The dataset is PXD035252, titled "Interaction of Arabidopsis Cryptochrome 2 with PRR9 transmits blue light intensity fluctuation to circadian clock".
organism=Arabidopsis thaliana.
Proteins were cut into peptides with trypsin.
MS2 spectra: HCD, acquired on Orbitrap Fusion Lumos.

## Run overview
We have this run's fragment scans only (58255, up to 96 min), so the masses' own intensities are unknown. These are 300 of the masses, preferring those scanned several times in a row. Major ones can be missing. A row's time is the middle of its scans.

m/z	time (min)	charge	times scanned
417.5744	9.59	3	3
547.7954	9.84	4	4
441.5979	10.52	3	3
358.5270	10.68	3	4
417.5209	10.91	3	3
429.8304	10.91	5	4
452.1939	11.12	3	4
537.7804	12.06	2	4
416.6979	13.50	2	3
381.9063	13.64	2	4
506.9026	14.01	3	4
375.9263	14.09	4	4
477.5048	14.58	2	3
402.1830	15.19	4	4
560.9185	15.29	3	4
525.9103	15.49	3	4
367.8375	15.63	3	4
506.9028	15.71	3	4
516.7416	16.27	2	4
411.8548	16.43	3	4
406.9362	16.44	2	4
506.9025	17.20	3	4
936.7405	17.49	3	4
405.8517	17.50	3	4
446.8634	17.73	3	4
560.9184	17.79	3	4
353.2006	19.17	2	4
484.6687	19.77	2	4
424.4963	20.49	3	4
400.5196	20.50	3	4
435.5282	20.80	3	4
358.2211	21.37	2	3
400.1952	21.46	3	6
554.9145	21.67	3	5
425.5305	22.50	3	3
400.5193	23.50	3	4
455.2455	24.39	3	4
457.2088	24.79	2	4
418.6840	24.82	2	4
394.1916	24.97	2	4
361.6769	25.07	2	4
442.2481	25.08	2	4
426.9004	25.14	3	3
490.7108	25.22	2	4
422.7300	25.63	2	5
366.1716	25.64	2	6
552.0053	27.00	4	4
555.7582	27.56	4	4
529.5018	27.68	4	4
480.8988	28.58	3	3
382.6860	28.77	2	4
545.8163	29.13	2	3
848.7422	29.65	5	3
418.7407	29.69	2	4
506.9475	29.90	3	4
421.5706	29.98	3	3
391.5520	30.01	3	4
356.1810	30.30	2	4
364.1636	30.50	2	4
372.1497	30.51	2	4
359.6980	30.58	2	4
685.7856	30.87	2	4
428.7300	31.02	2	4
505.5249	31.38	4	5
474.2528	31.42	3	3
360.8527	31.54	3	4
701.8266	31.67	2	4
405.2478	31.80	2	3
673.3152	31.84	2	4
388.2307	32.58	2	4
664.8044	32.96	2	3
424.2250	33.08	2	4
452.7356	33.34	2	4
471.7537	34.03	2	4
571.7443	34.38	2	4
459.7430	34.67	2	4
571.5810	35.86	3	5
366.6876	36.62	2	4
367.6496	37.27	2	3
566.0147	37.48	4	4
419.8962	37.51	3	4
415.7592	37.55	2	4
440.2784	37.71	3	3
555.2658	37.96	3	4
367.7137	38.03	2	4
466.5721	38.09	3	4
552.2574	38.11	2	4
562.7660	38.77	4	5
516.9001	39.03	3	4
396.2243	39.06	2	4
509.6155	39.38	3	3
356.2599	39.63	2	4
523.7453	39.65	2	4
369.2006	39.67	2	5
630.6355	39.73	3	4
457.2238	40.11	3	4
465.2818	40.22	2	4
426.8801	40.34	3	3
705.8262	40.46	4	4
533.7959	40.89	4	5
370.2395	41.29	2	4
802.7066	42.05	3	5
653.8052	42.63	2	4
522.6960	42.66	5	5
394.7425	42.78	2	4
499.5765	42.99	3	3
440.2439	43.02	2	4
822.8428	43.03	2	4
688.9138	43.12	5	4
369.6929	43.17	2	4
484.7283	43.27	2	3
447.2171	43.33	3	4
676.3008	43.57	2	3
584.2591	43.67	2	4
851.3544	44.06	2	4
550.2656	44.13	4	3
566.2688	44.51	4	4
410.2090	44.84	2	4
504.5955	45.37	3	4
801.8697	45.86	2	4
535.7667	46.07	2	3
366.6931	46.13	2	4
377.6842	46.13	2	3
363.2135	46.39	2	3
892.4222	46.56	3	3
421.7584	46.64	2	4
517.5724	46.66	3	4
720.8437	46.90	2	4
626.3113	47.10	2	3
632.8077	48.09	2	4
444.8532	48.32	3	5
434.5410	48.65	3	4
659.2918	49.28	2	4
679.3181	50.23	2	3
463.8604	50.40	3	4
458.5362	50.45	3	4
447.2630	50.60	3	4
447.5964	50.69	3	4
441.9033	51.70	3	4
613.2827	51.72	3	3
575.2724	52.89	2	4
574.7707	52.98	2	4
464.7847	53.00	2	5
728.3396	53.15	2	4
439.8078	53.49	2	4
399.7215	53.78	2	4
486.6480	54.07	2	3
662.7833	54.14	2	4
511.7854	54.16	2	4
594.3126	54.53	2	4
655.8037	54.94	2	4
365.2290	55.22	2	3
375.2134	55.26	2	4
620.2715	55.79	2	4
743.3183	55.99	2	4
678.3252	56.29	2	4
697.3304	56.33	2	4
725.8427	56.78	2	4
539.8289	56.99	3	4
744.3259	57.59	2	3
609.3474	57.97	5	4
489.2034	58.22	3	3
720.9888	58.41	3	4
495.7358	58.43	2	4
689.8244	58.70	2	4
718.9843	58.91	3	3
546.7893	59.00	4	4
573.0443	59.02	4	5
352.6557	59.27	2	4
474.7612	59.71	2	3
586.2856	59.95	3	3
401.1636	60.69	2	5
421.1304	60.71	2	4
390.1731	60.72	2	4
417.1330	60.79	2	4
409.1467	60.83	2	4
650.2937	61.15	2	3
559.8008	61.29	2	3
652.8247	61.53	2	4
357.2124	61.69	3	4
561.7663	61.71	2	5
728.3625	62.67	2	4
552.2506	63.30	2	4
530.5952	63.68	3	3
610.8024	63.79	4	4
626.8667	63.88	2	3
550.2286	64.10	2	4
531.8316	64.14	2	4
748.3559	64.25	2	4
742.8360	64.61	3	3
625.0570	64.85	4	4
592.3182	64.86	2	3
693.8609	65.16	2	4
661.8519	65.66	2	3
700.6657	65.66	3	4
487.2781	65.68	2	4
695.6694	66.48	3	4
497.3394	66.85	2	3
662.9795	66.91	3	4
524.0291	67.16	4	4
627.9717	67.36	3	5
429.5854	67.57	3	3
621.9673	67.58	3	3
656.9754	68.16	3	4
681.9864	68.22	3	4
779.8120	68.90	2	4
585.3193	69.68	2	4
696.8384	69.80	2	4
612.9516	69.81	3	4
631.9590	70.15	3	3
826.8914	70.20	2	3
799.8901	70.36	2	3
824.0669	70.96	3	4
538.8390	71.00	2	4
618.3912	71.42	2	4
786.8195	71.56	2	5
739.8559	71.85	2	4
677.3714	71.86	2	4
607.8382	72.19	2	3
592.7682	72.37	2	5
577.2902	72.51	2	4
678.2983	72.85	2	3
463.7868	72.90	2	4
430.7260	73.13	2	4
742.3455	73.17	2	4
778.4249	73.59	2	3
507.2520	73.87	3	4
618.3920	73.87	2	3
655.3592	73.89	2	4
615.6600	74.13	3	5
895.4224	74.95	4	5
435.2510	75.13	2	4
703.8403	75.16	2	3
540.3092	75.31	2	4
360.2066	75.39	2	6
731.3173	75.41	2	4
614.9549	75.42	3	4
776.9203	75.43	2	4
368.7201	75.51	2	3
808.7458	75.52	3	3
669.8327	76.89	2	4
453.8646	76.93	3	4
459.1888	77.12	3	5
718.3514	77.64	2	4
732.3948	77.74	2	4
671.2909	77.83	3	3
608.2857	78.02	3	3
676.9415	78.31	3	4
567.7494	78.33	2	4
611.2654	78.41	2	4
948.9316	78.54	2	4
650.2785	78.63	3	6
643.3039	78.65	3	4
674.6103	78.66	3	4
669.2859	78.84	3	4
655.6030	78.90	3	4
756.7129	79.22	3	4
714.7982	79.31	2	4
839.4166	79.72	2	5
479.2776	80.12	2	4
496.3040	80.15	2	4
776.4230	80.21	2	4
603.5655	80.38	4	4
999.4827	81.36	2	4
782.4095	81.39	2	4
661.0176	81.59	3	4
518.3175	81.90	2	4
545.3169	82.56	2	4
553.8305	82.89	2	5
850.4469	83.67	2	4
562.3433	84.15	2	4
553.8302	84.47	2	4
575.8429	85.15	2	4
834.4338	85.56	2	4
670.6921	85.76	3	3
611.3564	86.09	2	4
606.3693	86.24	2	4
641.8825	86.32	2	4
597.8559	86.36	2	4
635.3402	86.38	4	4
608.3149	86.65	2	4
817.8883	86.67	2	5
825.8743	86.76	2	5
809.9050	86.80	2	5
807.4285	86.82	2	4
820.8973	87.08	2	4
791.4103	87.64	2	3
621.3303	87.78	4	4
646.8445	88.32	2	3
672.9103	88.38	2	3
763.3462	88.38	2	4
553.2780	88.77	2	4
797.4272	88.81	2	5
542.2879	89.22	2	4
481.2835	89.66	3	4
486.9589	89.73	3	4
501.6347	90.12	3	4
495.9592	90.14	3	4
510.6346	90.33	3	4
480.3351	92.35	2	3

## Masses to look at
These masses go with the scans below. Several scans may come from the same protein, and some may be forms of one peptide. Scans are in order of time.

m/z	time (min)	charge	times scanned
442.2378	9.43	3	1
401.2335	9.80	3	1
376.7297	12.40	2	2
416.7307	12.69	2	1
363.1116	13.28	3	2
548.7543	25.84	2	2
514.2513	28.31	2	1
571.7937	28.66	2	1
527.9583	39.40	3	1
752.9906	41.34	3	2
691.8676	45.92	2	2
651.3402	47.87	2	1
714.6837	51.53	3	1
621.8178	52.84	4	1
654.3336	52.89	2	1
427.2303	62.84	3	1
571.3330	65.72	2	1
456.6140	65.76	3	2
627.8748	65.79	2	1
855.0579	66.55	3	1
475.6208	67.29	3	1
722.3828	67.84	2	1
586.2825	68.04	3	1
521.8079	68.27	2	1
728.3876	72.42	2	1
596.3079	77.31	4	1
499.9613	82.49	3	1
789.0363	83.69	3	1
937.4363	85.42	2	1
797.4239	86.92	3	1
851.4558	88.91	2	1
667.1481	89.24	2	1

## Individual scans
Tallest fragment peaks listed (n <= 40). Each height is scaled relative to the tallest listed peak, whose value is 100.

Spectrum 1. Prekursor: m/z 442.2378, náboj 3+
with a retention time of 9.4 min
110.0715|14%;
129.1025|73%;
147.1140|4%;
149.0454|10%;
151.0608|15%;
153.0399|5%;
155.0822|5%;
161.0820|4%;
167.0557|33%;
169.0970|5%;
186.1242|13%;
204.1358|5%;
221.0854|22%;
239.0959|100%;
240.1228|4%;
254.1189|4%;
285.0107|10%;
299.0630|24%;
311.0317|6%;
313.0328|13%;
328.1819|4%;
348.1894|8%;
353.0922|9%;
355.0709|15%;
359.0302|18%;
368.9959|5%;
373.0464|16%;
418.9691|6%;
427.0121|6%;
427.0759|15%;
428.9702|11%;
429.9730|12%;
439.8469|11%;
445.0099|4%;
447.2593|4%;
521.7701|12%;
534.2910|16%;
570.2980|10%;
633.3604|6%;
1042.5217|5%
Peaks accounted for:
m/z 129.1025: y1-H2O
m/z 534.2910: y6
m/z 110.0715: imm. H
m/z 186.1242: b2
m/z 521.7701: y12++
m/z 570.2980: y13++
m/z 348.1894: y4
m/z 633.3604: y7
m/z 169.0970: b2-NH3
m/z 204.1358: y2
m/z 447.2593: y5
m/z 147.1140: y1
Possible peptides:
#1 GKPGGGTHVSVGSGK	near certain, 99%

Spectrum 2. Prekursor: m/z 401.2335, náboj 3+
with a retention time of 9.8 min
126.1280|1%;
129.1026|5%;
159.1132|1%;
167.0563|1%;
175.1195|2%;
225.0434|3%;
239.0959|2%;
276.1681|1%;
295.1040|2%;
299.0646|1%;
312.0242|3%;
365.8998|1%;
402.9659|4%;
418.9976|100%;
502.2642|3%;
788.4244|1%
Peaks accounted for:
m/z 502.2642: y4
m/z 175.1195: y1
m/z 788.4244: y7
m/z 276.1681: y2
Possible peptides:
#1 KVSVGTKPETR	very likely, 90%

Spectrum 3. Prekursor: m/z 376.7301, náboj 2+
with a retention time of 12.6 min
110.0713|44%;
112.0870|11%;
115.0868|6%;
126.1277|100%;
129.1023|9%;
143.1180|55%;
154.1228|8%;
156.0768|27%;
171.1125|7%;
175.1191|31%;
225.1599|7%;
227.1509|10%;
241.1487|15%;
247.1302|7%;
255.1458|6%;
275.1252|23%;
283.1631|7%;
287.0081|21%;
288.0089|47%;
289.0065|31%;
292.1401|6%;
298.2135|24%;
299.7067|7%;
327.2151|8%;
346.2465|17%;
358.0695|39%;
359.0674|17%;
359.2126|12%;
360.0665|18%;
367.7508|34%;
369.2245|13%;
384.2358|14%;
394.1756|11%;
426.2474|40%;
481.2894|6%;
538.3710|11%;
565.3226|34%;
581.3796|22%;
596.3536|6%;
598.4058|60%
Peaks accounted for:
m/z 143.1180: a2
m/z 426.2474: y4
m/z 565.3226: y5-NH3
m/z 175.1191: y1
m/z 241.1487: b5++
m/z 384.2358: b4
m/z 369.2245: y3
m/z 112.0870: imm. R-NH3
m/z 327.2151: b3
m/z 171.1125: b2
m/z 283.1631: y5-NH3++
m/z 255.1458: y2-NH3
m/z 481.2894: b5
Possible peptides:
#1 GIRGPPR	near certain, 98%

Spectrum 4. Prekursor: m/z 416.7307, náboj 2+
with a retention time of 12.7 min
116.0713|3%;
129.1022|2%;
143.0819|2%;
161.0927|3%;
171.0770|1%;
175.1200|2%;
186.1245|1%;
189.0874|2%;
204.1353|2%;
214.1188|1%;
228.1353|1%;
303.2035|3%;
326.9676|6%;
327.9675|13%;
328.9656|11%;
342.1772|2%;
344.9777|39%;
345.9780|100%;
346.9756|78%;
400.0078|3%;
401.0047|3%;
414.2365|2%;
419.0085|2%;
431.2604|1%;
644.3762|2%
Peaks accounted for:
m/z 303.2035: y3
m/z 161.0927: a2
m/z 129.1022: y1-H2O
m/z 414.2365: y4-NH3
m/z 204.1353: y2
m/z 189.0874: b2
m/z 644.3762: y6
m/z 186.1245: y2-H2O
m/z 431.2604: y4
m/z 171.0770: b2-H2O
Possible peptides:
#1 STNVQVGK	very likely, 90%

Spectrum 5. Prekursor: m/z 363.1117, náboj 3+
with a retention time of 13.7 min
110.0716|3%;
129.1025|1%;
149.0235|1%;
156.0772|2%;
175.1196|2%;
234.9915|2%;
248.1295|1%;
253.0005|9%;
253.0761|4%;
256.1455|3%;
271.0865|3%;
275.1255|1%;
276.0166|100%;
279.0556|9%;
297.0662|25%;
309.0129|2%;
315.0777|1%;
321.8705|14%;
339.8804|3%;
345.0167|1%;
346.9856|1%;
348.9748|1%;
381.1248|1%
Peaks accounted for: none
Possible peptides: no peptide assigned

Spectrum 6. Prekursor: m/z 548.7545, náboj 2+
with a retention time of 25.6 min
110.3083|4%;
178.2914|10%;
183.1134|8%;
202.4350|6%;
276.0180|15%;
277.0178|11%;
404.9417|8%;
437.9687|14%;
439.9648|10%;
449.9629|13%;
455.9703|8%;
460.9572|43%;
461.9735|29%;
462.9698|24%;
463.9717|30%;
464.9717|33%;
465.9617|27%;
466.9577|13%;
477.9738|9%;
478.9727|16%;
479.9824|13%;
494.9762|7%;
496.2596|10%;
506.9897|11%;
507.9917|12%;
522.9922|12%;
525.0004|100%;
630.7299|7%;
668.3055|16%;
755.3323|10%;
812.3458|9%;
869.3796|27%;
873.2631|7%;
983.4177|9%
Peaks accounted for:
m/z 869.3796: y9
m/z 668.3055: y6
m/z 496.2596: y4
m/z 755.3323: y7
m/z 983.4177: y10
m/z 812.3458: y8
Possible peptides:
#1 LNGGSGDFSSR	very likely, 90%

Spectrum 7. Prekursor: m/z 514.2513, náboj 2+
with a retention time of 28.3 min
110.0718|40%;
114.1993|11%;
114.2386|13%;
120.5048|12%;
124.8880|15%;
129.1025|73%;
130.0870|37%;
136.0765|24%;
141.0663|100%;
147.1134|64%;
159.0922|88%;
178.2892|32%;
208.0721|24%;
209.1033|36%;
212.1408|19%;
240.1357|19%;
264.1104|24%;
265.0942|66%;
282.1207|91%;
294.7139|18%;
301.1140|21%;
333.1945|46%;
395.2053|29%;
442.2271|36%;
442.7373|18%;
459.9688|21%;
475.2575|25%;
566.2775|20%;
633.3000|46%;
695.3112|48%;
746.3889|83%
Peaks accounted for:
m/z 282.1207: b2
m/z 159.0922: imm. W
m/z 746.3889: y6
m/z 129.1025: y1-H2O
m/z 147.1134: y1
m/z 695.3112: b6
m/z 333.1945: y2
m/z 633.3000: y5
m/z 110.0718: imm. H
m/z 130.0870: y1-NH3
m/z 442.2271: y7++
m/z 395.2053: b3
m/z 264.1104: b2-H2O
m/z 301.1140: internal GNE
m/z 566.2775: b5
Possible peptides:
#1 (cam)-SHLGNEWK	very likely, 85%

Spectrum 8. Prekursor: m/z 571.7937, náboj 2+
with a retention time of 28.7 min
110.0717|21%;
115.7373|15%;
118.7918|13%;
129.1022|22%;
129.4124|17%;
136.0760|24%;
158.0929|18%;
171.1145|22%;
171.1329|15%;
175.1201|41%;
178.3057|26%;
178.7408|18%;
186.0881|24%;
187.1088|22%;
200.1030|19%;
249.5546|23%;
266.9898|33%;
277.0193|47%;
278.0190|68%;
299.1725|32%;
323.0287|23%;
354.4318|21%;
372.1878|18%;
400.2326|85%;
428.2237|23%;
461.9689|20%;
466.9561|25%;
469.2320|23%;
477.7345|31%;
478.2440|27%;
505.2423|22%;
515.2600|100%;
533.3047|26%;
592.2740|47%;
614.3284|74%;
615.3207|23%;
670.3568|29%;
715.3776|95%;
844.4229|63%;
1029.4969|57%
Peaks accounted for:
m/z 515.2600: y5
m/z 715.3776: y7
m/z 400.2326: y4
m/z 614.3284: y6
m/z 844.4229: y8
m/z 1029.4969: y10
m/z 299.1725: b3
m/z 477.7345: y9-H2O++
m/z 186.0881: internal GQ
m/z 171.1145: b2
m/z 187.1088: y2
m/z 158.0929: internal GQ-CO
Possible peptides:
#1 LGQETVDGRPA	near certain, 99%

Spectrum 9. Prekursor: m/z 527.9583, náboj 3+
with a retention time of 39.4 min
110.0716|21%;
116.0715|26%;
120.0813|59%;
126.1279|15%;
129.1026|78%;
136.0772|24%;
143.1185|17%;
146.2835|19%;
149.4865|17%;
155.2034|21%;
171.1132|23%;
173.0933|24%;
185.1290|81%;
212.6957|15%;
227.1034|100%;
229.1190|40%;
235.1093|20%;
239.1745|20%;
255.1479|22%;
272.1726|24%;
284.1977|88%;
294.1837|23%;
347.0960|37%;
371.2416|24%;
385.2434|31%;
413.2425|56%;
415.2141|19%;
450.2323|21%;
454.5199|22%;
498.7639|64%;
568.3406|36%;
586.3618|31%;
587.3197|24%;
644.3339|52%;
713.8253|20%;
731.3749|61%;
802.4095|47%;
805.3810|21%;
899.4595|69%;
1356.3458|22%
Peaks accounted for:
m/z 899.4595: y9
m/z 498.7639: y10++
m/z 731.3749: y7
m/z 644.3339: y6
m/z 802.4095: y8
m/z 568.3406: b6-H2O
m/z 586.3618: b6
m/z 272.1726: y2
m/z 371.2416: y3
m/z 587.3197: y5
m/z 255.1479: y2-NH3
m/z 450.2323: y9++
Possible peptides:
#1 AKTALTPPASGSEVPR	near certain, 99%

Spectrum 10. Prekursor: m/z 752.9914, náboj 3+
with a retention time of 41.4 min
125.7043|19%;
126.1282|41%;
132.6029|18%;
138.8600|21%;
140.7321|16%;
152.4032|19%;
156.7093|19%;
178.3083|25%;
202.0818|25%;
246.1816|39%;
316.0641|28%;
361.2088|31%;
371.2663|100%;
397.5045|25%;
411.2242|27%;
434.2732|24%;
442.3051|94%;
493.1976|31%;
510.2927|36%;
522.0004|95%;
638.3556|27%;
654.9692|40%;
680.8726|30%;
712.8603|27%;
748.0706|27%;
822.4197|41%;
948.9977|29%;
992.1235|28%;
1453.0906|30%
Peaks accounted for:
m/z 822.4197: y8
m/z 246.1816: y2
m/z 361.2088: y3
m/z 202.0818: b2
Possible peptides:
#1 SNSDAASESAEQEESSSSIDVK	toss-up, 60%

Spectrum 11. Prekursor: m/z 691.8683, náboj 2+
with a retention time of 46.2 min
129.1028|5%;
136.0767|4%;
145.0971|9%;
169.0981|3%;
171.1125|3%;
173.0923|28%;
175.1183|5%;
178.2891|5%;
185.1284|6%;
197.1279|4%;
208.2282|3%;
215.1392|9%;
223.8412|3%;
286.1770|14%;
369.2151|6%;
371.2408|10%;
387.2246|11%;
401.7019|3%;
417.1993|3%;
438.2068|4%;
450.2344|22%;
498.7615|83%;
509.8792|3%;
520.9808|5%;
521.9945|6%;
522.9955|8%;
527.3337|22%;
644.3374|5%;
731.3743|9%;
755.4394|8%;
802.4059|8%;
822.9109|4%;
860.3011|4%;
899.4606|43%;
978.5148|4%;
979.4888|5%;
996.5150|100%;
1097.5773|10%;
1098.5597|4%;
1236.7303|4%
Relative to scan 9, the neutral mass is about 199.13 Da lighter. The peaks in common include that scan's y3, y6, y7, y8, y9, y9++ and y10++. Moved by the same mass: scan 9's b6 to 387.2246 (b4 here).
Peaks accounted for:
m/z 996.5150: y10
m/z 498.7615: y10++
m/z 899.4606: y9
m/z 173.0923: b2
m/z 450.2344: y9++
m/z 286.1770: b3
m/z 387.2246: b4
m/z 371.2408: y3
m/z 145.0971: a2
m/z 731.3743: y7
m/z 215.1392: internal LT
m/z 802.4059: y8
m/z 369.2151: b4-H2O
m/z 185.1284: internal AL
m/z 979.4888: y10-NH3
m/z 175.1183: y1
m/z 644.3374: y6
m/z 197.1279: internal VP
m/z 169.0981: internal PA
Possible peptides:
#1 TALTPPASGSEVPR	near certain, 99%

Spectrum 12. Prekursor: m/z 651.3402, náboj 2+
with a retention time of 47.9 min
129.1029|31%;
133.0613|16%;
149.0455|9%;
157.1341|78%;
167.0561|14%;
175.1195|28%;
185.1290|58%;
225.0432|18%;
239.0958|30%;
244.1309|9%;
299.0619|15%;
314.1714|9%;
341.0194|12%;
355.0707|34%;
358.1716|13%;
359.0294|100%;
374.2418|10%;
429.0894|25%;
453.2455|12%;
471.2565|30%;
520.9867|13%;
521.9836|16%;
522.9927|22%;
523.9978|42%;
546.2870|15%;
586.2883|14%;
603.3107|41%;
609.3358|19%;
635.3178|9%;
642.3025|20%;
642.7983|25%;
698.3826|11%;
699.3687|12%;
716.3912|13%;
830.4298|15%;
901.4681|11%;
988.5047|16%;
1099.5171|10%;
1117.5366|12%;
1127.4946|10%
Peaks accounted for:
m/z 157.1341: a2
m/z 185.1290: b2
m/z 603.3107: y6
m/z 471.2565: y4-H2O
m/z 988.5047: y10
m/z 133.0613: y1
m/z 830.4298: y8
m/z 546.2870: y5
m/z 586.2883: b6
m/z 716.3912: y7
m/z 358.1716: internal GGDK
m/z 1117.5366: y11
m/z 699.3687: b7
m/z 698.3826: y7-H2O
m/z 901.4681: y9
m/z 374.2418: y3
m/z 1099.5171: y11-H2O
m/z 244.1309: internal DK
m/z 314.1714: b3
Possible peptides:
#1 ALESANLGGDKLN	near certain, 99%

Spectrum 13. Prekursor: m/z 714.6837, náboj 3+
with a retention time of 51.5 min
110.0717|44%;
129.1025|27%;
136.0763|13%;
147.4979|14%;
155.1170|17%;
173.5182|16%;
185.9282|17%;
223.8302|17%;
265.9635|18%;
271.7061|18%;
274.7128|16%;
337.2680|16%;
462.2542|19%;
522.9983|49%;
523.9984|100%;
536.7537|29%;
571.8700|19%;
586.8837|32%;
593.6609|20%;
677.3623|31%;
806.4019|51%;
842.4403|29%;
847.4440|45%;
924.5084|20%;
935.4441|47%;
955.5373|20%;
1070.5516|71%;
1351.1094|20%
Peaks accounted for:
m/z 1070.5516: b10
m/z 806.4019: y7
m/z 935.4441: y8
m/z 110.0717: imm. H
m/z 677.3623: y6
m/z 842.4403: b8
m/z 536.7537: y9++
m/z 955.5373: b9
Possible peptides:
#1 SRVEEVAALDHEESSSLQR	very likely, 90%

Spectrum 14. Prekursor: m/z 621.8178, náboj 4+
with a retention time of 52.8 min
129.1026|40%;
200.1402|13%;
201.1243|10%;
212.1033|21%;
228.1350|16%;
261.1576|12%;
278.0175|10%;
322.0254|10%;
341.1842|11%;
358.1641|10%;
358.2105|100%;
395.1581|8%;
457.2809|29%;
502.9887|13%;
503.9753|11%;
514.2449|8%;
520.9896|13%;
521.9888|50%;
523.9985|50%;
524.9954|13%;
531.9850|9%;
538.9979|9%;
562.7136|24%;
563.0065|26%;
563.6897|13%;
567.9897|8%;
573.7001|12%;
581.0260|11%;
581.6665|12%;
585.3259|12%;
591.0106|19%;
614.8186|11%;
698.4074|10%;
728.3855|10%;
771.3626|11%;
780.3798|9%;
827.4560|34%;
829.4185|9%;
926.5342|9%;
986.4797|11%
Peaks accounted for:
m/z 358.2105: y3
m/z 129.1026: y1-H2O
m/z 827.4560: b7
m/z 457.2809: y4
m/z 585.3259: b5
m/z 261.1576: y2
m/z 341.1842: y3-NH3
m/z 771.3626: y14-NH3++
m/z 614.8186: y11++
m/z 986.4797: y9
m/z 358.1641: internal VEE
m/z 698.4074: b6
m/z 728.3855: y7
m/z 829.4185: y15++
m/z 926.5342: b8
Possible peptides:
#1 VKVEEIEVNTDNKEEDGVVPNK	very likely, 90%

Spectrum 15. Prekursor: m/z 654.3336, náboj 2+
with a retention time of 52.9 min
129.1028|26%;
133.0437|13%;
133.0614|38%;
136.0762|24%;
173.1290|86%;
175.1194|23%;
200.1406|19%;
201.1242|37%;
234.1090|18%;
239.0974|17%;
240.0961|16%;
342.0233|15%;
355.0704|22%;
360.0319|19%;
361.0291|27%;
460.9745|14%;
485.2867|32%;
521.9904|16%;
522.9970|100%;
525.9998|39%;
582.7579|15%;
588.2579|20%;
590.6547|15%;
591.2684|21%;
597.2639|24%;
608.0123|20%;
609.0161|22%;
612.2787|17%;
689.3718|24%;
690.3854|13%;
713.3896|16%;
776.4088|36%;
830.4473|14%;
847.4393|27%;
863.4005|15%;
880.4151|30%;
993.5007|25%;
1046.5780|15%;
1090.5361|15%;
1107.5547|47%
Peaks accounted for:
m/z 173.1290: a2
m/z 1107.5547: y9
m/z 133.0614: y1
m/z 201.1242: b2
m/z 880.4151: y7
m/z 993.5007: y8
m/z 136.0762: imm. Y
m/z 234.1090: y2
m/z 713.3896: b6
m/z 863.4005: y7-NH3
Possible peptides:
#1 SLNIERPTYTN	near certain, 99%

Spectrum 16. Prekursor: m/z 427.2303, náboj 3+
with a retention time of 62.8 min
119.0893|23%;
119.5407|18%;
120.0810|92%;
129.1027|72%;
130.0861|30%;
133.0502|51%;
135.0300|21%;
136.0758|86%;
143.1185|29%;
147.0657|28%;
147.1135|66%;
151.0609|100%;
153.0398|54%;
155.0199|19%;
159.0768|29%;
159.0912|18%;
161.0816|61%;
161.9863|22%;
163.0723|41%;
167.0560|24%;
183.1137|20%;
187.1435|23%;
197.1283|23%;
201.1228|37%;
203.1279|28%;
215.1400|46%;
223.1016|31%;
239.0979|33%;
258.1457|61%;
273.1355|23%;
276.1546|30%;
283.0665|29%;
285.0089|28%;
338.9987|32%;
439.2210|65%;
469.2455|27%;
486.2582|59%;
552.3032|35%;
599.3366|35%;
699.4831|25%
Peaks accounted for:
m/z 136.0758: imm. Y
m/z 129.1027: y1-H2O
m/z 147.1135: y1
m/z 439.2210: y3
m/z 258.1457: b2
m/z 486.2582: b4
m/z 552.3032: y4
m/z 599.3366: b5
m/z 276.1546: y2
m/z 130.0861: y1-NH3
Possible peptides:
#1 KEDLIEIYEK	near certain, 99%

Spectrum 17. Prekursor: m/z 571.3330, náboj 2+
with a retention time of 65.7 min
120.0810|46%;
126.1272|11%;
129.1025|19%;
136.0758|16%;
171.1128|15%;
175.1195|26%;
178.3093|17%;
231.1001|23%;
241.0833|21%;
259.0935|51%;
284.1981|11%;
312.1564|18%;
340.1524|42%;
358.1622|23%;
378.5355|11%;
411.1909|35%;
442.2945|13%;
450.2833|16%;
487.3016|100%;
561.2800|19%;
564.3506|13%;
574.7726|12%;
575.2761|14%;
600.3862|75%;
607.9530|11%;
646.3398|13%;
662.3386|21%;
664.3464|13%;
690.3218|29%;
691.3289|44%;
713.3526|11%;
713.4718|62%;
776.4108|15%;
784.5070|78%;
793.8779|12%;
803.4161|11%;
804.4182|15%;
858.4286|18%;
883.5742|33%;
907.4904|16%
Peaks accounted for:
m/z 487.3016: y4
m/z 784.5070: y7
m/z 600.3862: y5
m/z 713.4718: y6
m/z 259.0935: b2
m/z 340.1524: b3-H2O
m/z 411.1909: b4-H2O
m/z 883.5742: y8
m/z 175.1195: y1
m/z 358.1622: b3
m/z 231.1001: a2
m/z 241.0833: b2-H2O
m/z 171.1128: internal VA
m/z 442.2945: y8++
m/z 284.1981: internal VAI
Possible peptides:
#1 EEVAIIPSKR	near certain, 99%

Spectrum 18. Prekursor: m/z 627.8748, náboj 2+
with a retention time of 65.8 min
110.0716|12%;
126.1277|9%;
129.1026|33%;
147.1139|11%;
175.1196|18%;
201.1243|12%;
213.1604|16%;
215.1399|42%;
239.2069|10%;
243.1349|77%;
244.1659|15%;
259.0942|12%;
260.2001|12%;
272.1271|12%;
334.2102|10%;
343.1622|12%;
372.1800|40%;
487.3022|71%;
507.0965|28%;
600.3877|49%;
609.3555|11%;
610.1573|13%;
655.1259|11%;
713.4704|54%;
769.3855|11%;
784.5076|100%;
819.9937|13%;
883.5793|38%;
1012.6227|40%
Relative to scan 17, the neutral mass is about 113.08 Da heavier. The peaks in common include that scan's y1, y4, y5, y6, y7 and y8. Moved by the same mass: that scan's b2 to 372.1800 (b3 here).
Peaks accounted for:
m/z 784.5076: y7
m/z 243.1349: b2
m/z 487.3022: y4
m/z 713.4704: y6
m/z 600.3877: y5
m/z 215.1399: a2
m/z 1012.6227: y9
m/z 372.1800: b3
m/z 883.5793: y8
m/z 175.1196: y1
m/z 259.0942: internal EE
Possible peptides:
#1 LEEVAIIPSKR	near certain, 99%

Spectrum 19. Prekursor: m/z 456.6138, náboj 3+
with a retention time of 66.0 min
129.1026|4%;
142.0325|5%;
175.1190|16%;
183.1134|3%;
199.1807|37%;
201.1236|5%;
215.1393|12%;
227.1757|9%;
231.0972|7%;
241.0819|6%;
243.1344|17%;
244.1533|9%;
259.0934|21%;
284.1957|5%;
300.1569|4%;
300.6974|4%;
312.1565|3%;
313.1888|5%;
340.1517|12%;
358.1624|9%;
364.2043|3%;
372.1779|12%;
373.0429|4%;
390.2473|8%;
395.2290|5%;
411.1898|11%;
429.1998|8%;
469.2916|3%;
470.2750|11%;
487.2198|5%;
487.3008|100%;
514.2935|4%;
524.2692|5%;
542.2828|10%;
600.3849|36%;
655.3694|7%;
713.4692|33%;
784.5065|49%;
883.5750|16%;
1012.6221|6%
Relative to scan 18, the neutral mass is about 113.08 Da heavier. The peaks in common include that scan's y1, y4, y5, y6, y7, y8 and y9.
Peaks accounted for:
m/z 487.3008: y4
m/z 784.5065: y7
m/z 199.1807: a2
m/z 600.3849: y5
m/z 713.4692: y6
m/z 259.0934: internal EE
m/z 243.1344: internal LE
m/z 175.1190: y1
m/z 883.5750: y8
m/z 340.1517: internal EEV-H2O
m/z 372.1779: internal LEE
m/z 215.1393: internal LE-CO
m/z 470.2750: y4-NH3
m/z 244.1533: y4++
m/z 358.1624: internal EEV
m/z 227.1757: b2
m/z 390.2473: y3
m/z 429.1998: internal EEVA
m/z 231.0972: internal EE-CO
m/z 655.3694: b6
m/z 1012.6221: y9
m/z 241.0819: internal EE-H2O
m/z 313.1888: internal PSK
m/z 284.1957: internal VAI
m/z 300.1569: internal EVA
m/z 300.6974: y5++
m/z 469.2916: y4-H2O
Possible peptides:
#1 ILEEVAIIPSKR	near certain, 99%

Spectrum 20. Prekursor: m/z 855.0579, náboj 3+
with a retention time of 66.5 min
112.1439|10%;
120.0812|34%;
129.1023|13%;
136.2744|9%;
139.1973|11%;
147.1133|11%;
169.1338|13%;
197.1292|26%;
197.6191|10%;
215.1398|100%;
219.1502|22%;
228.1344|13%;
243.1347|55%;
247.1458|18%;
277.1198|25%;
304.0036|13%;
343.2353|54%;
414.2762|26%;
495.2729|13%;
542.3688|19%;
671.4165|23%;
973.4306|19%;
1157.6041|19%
Peaks accounted for:
m/z 215.1398: a2
m/z 243.1347: b2
m/z 343.2353: y3
m/z 120.0812: imm. F
m/z 414.2762: y4
m/z 197.1292: internal PV
m/z 277.1198: internal FE
m/z 671.4165: y6
m/z 219.1502: internal VF-CO
m/z 973.4306: y17++
m/z 1157.6041: y10
m/z 542.3688: y5
m/z 247.1458: internal VF
m/z 169.1338: internal PV-CO
m/z 129.1023: y1-H2O
m/z 147.1133: y1
Possible peptides:
#1 EIVFEGEDDEENEDEIEKAPVK	very likely, 90%

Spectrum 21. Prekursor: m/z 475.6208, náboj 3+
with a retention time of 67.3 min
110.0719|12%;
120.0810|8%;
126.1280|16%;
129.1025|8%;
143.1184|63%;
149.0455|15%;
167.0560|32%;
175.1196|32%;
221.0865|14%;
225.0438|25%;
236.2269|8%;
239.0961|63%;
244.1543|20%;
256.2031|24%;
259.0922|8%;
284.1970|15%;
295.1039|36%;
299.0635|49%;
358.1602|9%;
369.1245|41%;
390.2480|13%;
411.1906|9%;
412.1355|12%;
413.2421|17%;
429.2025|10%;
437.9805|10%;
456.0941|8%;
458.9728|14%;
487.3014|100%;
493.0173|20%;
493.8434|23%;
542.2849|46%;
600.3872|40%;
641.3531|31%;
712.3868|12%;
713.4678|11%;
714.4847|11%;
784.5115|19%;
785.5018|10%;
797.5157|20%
Against scan 19, this peptide measures about 57.02 Da heavier. The peaks in common include that scan's y1, y3, y4, y4++, y5, y6 and y7. Moved by the same mass: scan 19's b2 to 284.1970, b6 to 712.3868.
Peaks accounted for:
m/z 487.3014: y4
m/z 143.1184: a1
m/z 542.2849: b4
m/z 600.3872: y5
m/z 175.1196: y1
m/z 641.3531: b5
m/z 256.2031: a2
m/z 244.1543: y4++
m/z 784.5115: y7
m/z 413.2421: b3
m/z 284.1970: b2
m/z 390.2480: y3
m/z 712.3868: b6
m/z 713.4678: y6
m/z 429.2025: internal EEVA
m/z 358.1602: internal EEV
m/z 259.0922: internal EE
Possible peptides:
#1 (cam)-ILEEVAIIPSKR	likely, 75%

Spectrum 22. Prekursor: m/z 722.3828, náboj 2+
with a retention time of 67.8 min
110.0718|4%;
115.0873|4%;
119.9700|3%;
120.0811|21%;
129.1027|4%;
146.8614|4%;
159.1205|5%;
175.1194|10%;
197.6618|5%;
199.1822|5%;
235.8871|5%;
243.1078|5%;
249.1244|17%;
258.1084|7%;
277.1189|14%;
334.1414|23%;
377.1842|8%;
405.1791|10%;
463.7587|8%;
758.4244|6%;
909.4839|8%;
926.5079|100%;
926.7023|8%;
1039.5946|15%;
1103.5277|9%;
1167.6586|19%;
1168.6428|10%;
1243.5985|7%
Peaks accounted for:
m/z 926.5079: y8
m/z 334.1414: b3
m/z 120.0811: imm. F
m/z 1167.6586: y11
m/z 249.1244: a2
m/z 1039.5946: y9
m/z 277.1189: b2
m/z 175.1194: y1
m/z 405.1791: b4
m/z 909.4839: y8-NH3
m/z 377.1842: a4
m/z 463.7587: y8++
m/z 258.1084: internal EGA
m/z 758.4244: y6
m/z 243.1078: internal NQ
Possible peptides:
#1 FEGALPANQLVER	near certain, 99%

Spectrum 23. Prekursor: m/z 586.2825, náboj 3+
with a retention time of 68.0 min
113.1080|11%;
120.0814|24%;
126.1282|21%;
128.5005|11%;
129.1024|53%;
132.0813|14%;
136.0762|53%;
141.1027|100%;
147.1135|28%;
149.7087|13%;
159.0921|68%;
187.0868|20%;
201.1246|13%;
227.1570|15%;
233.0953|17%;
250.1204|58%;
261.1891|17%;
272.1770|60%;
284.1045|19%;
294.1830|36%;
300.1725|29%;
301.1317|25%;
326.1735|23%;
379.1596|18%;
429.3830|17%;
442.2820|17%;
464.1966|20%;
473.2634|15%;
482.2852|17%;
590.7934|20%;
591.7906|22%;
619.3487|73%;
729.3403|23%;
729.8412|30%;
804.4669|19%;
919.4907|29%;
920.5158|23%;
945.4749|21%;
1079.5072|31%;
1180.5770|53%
Peaks accounted for:
m/z 619.3487: y5
m/z 159.0921: imm. W
m/z 272.1770: a2
m/z 129.1024: y1-H2O
m/z 136.0762: imm. Y
m/z 1180.5770: y10
m/z 294.1830: y2
m/z 729.8412: y12++ M+1
m/z 919.4907: y8
m/z 300.1725: b2
m/z 147.1135: y1
m/z 301.1317: internal WN
m/z 120.0814: imm. F
m/z 326.1735: internal PEV
m/z 729.3403: y12++
m/z 464.1966: internal WNY
m/z 590.7934: y10++
m/z 804.4669: y7
Possible peptides:
#1 IWNYTC(cam)DGKPEVFK	near certain, 99%

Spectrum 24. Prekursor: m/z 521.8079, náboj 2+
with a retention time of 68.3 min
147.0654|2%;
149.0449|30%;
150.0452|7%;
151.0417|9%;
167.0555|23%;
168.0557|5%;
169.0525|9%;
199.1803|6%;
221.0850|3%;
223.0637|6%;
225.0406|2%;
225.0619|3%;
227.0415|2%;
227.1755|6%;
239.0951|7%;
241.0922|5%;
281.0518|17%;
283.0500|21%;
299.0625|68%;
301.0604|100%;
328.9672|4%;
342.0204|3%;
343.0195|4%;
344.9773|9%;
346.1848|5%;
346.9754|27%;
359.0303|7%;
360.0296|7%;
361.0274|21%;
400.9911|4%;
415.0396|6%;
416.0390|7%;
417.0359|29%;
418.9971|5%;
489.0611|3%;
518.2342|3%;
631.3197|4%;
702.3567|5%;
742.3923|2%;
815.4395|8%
Peaks accounted for:
m/z 815.4395: y8
m/z 199.1803: a2
m/z 227.1755: b2
m/z 346.1848: y3
m/z 702.3567: y7
m/z 631.3197: y6
m/z 518.2342: y5
Possible peptides:
#1 ILLALGDNRG selected as M+1	very likely, 90%

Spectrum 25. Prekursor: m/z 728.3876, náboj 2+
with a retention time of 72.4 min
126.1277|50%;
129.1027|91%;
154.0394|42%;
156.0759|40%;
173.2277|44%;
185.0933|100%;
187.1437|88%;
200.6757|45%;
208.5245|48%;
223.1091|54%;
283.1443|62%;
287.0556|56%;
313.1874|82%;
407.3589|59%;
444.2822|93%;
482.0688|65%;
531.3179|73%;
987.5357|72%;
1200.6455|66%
Peaks accounted for:
m/z 185.0933: b2
m/z 444.2822: y4
m/z 313.1874: internal PSK
m/z 531.3179: y5
m/z 987.5357: y9
m/z 1200.6455: y11
Possible peptides:
#1 SPANVEIDVSPSKL	very likely, 90%

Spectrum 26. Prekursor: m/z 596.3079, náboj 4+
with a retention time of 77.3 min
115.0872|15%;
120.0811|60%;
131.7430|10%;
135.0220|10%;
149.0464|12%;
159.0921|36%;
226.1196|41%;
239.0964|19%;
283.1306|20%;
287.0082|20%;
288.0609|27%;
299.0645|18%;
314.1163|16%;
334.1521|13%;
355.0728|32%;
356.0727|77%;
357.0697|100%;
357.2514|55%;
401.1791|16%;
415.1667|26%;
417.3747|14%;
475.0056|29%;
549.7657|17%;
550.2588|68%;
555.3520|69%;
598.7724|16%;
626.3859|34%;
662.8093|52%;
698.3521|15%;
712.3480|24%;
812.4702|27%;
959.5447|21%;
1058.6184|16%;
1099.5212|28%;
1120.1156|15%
Peaks accounted for:
m/z 555.3520: y5
m/z 550.2588: b9++
m/z 120.0811: imm. F
m/z 357.2514: y3
m/z 662.8093: b11++
m/z 226.1196: internal PQ
m/z 159.0921: imm. W
m/z 626.3859: y6
m/z 1099.5212: b9
m/z 812.4702: y7
m/z 712.3480: b12++
m/z 959.5447: y8
m/z 1058.6184: y9
m/z 598.7724: b10++
m/z 401.1791: b3
m/z 698.3521: internal PEPQVF
Possible peptides:
#1 REDSQKEPEPQVFWAPTPLK	very likely, 90%

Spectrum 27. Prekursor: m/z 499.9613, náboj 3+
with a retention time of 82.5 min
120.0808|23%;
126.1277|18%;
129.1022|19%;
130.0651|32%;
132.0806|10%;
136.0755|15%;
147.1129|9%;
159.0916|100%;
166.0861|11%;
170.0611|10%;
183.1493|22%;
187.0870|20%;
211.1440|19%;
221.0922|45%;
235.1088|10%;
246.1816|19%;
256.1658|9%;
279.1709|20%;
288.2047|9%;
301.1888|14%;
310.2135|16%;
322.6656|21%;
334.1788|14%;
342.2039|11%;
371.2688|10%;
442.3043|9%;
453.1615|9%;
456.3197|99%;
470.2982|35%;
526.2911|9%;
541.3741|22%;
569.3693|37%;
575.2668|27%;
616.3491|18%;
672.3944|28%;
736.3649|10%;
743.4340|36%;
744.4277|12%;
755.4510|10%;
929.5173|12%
Peaks accounted for:
m/z 159.0916: imm. W
m/z 456.3197: y4
m/z 569.3693: b5
m/z 743.4340: y7
m/z 470.2982: b4
m/z 672.3944: y6
m/z 541.3741: a5
m/z 183.1493: internal PL-CO
m/z 211.1440: internal PL
m/z 129.1022: y1-H2O
m/z 246.1816: y2
m/z 310.2135: internal PLV
m/z 929.5173: y8
m/z 342.2039: internal LEV
m/z 755.4510: b6
m/z 147.1129: y1
m/z 442.3043: a4
Possible peptides:
#1 KLEVVWATDPLVK	near certain, 99%

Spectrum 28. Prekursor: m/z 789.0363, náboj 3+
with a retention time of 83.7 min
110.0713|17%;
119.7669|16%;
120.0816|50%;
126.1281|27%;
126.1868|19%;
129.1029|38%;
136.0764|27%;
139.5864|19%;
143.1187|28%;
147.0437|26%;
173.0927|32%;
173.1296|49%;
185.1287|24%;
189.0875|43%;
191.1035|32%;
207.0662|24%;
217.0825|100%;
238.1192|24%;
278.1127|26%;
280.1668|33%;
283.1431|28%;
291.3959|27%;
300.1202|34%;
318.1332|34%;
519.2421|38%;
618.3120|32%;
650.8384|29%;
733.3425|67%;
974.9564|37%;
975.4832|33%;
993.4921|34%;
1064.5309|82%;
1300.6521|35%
Peaks accounted for:
m/z 217.0825: b2
m/z 1064.5309: y10
m/z 733.3425: y7
m/z 120.0816: imm. F
m/z 189.0875: a2
m/z 519.2421: y5
m/z 129.1029: y1-H2O
m/z 974.9564: y18++
m/z 1300.6521: y12
m/z 993.4921: y9
m/z 300.1202: b3-H2O
m/z 318.1332: b3
m/z 975.4832: y9-H2O
m/z 618.3120: y6
m/z 650.8384: y12++
m/z 110.0713: imm. H
Possible peptides:
#1 TDTVDNNFSAHVAFLDVADGEK	very likely, 90%

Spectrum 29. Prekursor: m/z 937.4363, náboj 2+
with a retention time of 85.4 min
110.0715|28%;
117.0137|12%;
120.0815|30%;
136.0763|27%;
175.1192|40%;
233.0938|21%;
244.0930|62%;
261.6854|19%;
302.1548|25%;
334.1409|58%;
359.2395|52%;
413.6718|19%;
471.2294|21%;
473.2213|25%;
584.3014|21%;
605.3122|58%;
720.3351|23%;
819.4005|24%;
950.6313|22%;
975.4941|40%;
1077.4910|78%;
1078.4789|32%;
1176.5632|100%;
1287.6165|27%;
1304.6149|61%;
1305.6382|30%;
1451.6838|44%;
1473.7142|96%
Peaks accounted for:
m/z 1176.5632: y10
m/z 1077.4910: y9
m/z 1304.6149: y11
m/z 605.3122: y5
m/z 334.1409: b3-H2O
m/z 359.2395: y3
m/z 1451.6838: y12
m/z 175.1192: y1
m/z 120.0815: imm. F
m/z 136.0763: imm. Y
m/z 819.4005: y7
m/z 720.3351: y6
m/z 233.0938: b2-H2O
Possible peptides:
#1 YSTAFQVEEVDMDALR	near certain, 99%

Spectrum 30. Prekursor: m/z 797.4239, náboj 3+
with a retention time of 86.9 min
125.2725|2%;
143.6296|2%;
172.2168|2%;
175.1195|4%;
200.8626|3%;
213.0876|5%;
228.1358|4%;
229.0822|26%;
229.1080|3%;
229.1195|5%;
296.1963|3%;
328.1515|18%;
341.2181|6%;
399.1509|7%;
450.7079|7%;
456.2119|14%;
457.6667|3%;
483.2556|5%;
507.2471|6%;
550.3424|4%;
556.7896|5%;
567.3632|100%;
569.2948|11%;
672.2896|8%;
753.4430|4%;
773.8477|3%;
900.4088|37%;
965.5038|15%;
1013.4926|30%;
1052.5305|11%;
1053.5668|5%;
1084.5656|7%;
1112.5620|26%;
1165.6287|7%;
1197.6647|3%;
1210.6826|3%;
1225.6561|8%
Peaks accounted for:
m/z 567.3632: y5
m/z 900.4088: b8
m/z 1013.4926: b9
m/z 1112.5620: b10
m/z 965.5038: y9
m/z 1052.5305: y10
m/z 672.2896: b6
m/z 1225.6561: b11
m/z 1165.6287: y11
m/z 450.7079: b8++
m/z 1084.5656: a10
m/z 399.1509: internal PDAD
m/z 507.2471: b9++
m/z 483.2556: y9++
m/z 213.0876: internal PD
m/z 229.1195: internal LD
m/z 556.7896: b10++
m/z 550.3424: y5-NH3
m/z 175.1195: y1
m/z 296.1963: internal PVV
Possible peptides:
#1 RAEDAELDLVILSPDADPPVVR	very likely, 90%

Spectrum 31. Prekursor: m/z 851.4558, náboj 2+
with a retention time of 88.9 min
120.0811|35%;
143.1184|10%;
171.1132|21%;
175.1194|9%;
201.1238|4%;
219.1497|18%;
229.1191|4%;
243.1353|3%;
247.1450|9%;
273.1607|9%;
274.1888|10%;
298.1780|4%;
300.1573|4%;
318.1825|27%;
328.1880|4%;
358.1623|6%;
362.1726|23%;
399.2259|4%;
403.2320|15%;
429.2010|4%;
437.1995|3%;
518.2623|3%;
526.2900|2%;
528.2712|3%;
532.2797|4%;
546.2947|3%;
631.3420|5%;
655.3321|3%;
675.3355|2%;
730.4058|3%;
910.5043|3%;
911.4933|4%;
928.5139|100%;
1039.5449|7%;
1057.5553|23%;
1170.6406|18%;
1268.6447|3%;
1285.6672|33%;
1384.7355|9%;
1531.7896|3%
Peaks accounted for:
m/z 928.5139: y8
m/z 120.0811: imm. F
m/z 1285.6672: y11
m/z 318.1825: b3
m/z 1057.5553: y9
m/z 362.1726: internal FVD
m/z 171.1132: b2
m/z 1170.6406: y10
m/z 219.1497: internal VF-CO
m/z 403.2320: y3
m/z 274.1888: y2
m/z 143.1184: a2
m/z 247.1450: internal VF
m/z 175.1194: y1
m/z 1384.7355: y12
m/z 1039.5449: y9-H2O
m/z 358.1623: internal DLE
m/z 631.3420: y5
m/z 229.1191: internal DL
m/z 911.4933: y8-NH3
m/z 328.1880: internal VDL
m/z 201.1238: internal TV
m/z 532.2797: b5
m/z 298.1780: internal PTV
m/z 518.2623: y4
m/z 1268.6447: y11-NH3
m/z 730.4058: y6
m/z 910.5043: y8-H2O
m/z 243.1353: internal LE
m/z 655.3321: internal PTVIDE
m/z 526.2900: internal PTVID
Possible peptides:
#1 AVFVDLEPTVIDEVR	near certain, 99%

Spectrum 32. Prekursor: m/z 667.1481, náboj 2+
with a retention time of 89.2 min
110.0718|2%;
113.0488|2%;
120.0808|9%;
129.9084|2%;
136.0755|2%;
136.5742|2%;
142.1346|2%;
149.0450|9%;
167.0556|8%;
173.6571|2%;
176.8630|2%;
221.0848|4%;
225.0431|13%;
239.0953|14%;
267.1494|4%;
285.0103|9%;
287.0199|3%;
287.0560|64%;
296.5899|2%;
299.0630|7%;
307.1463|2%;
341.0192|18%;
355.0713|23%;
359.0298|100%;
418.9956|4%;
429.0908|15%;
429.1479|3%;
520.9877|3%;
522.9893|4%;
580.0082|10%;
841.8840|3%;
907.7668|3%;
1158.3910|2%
Peaks accounted for: none
Possible peptides: unknown

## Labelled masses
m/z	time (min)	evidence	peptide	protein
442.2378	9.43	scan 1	GKPGGGTHVSVGSGK	RD22
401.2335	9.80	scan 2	KVSVGTKPETR	SAM domain-containing protein (A0A178UPK1)
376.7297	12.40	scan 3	GIRGPPR	RPL31C (or a close relative)
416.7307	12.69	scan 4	STNVQVGK	RD22
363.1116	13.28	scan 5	unknown	-
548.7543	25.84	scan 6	LNGGSGDFSSR	SAM domain-containing protein (A0A178UPK1)
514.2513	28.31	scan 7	(cam)-SHLGNEWK	RPS23B
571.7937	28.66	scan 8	LGQETVDGRPA	PHIP1
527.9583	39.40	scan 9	AKTALTPPASGSEVPR	At1g48610
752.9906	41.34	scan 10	SNSDAASESAEQEESSSSIDVK (uncertain)	F4D11.190, if the peptide is right
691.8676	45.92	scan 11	TALTPPASGSEVPR	At1g48610
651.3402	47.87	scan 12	ALESANLGGDKLN	KAS1
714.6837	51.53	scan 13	SRVEEVAALDHEESSSLQR	PDP3
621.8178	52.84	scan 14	VKVEEIEVNTDNKEEDGVVPNK	PHIP1
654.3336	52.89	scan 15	SLNIERPTYTN	TUBA6
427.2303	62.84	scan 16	KEDLIEIYEK	PDP3
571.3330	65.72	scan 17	EEVAIIPSKR	RPS17A (or a close relative)
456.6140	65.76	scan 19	ILEEVAIIPSKR	RPS17A (or a close relative)
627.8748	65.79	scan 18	LEEVAIIPSKR	RPS17A (or a close relative)
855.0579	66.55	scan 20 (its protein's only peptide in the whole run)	EIVFEGEDDEENEDEIEKAPVK	Transducin/WD40 repeat-like superfamily protein (A0A1P8AW47) (rests on one peptide)
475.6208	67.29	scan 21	(cam)-ILEEVAIIPSKR (uncertain)	RPS17A (or a close relative), if the peptide is right
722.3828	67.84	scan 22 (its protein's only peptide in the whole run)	FEGALPANQLVER	At1g43560 (rests on one peptide)
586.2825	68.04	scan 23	IWNYTC(cam)DGKPEVFK	MLP328 (or a close relative)
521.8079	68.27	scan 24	ILLALGDNRG selected as M+1	SAM domain-containing protein (A0A178UPK1)
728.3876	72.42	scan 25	SPANVEIDVSPSKL	SBT1.4
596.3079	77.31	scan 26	REDSQKEPEPQVFWAPTPLK	F4D11.190
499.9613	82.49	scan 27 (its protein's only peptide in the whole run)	KLEVVWATDPLVK	At1g27050 (rests on one peptide)
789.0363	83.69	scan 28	TDTVDNNFSAHVAFLDVADGEK	PDP3
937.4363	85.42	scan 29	YSTAFQVEEVDMDALR	SAM domain-containing protein (A0A178UPK1)
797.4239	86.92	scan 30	RAEDAELDLVILSPDADPPVVR	IF3-4
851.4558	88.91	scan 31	AVFVDLEPTVIDEVR	TUBA6 (or a close relative)
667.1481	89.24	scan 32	unknown	-

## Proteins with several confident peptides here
- Scans 1 and 4: 2 peptides of BURP domain protein RD22 (RD22, Q08298). These scans cover residues 55-62 and 94-108 of its 392 residues.
- Scans 2, 6, 24 and 29: 4 peptides of SAM domain-containing protein (AXX17_At5g47350, A0A178UPK1). These scans cover residues 20-30, 122-132, 163-178 and 198-207 of its 207 residues.
- Scans 8 and 14: 2 peptides of Phragmoplastin interacting protein 1 (PHIP1, Q9M3B8). These scans cover residues 141-162 and 425-435 of its 597 residues.
- Scans 9 and 11: 2 peptides of Putative DNA-binding protein At1g48610 (At1g48610, Q94AD1). These scans cover residues 2-17 of its 212 residues.
- Scans 13, 16 and 28: 3 peptides of PWWP domain-containing protein 3 (PDP3, Q9FNE4). These scans cover residues 344-362, 879-888 and 897-918 of its 1008 residues.
- Scans 15 and 31: 2 peptides of Tubulin alpha-6 chain (TUBA6, P29511). These scans cover residues 65-79 and 216-226 of its 450 residues. 1 of the peptides could also come from a close relative.
- Scans 17, 18 and 19: 3 peptides of Small ribosomal subunit protein eS17z (RPS17A, P49205). These scans cover residues 34-45 of its 141 residues. Each could also come from a close relative. Scan 21 may belong here too.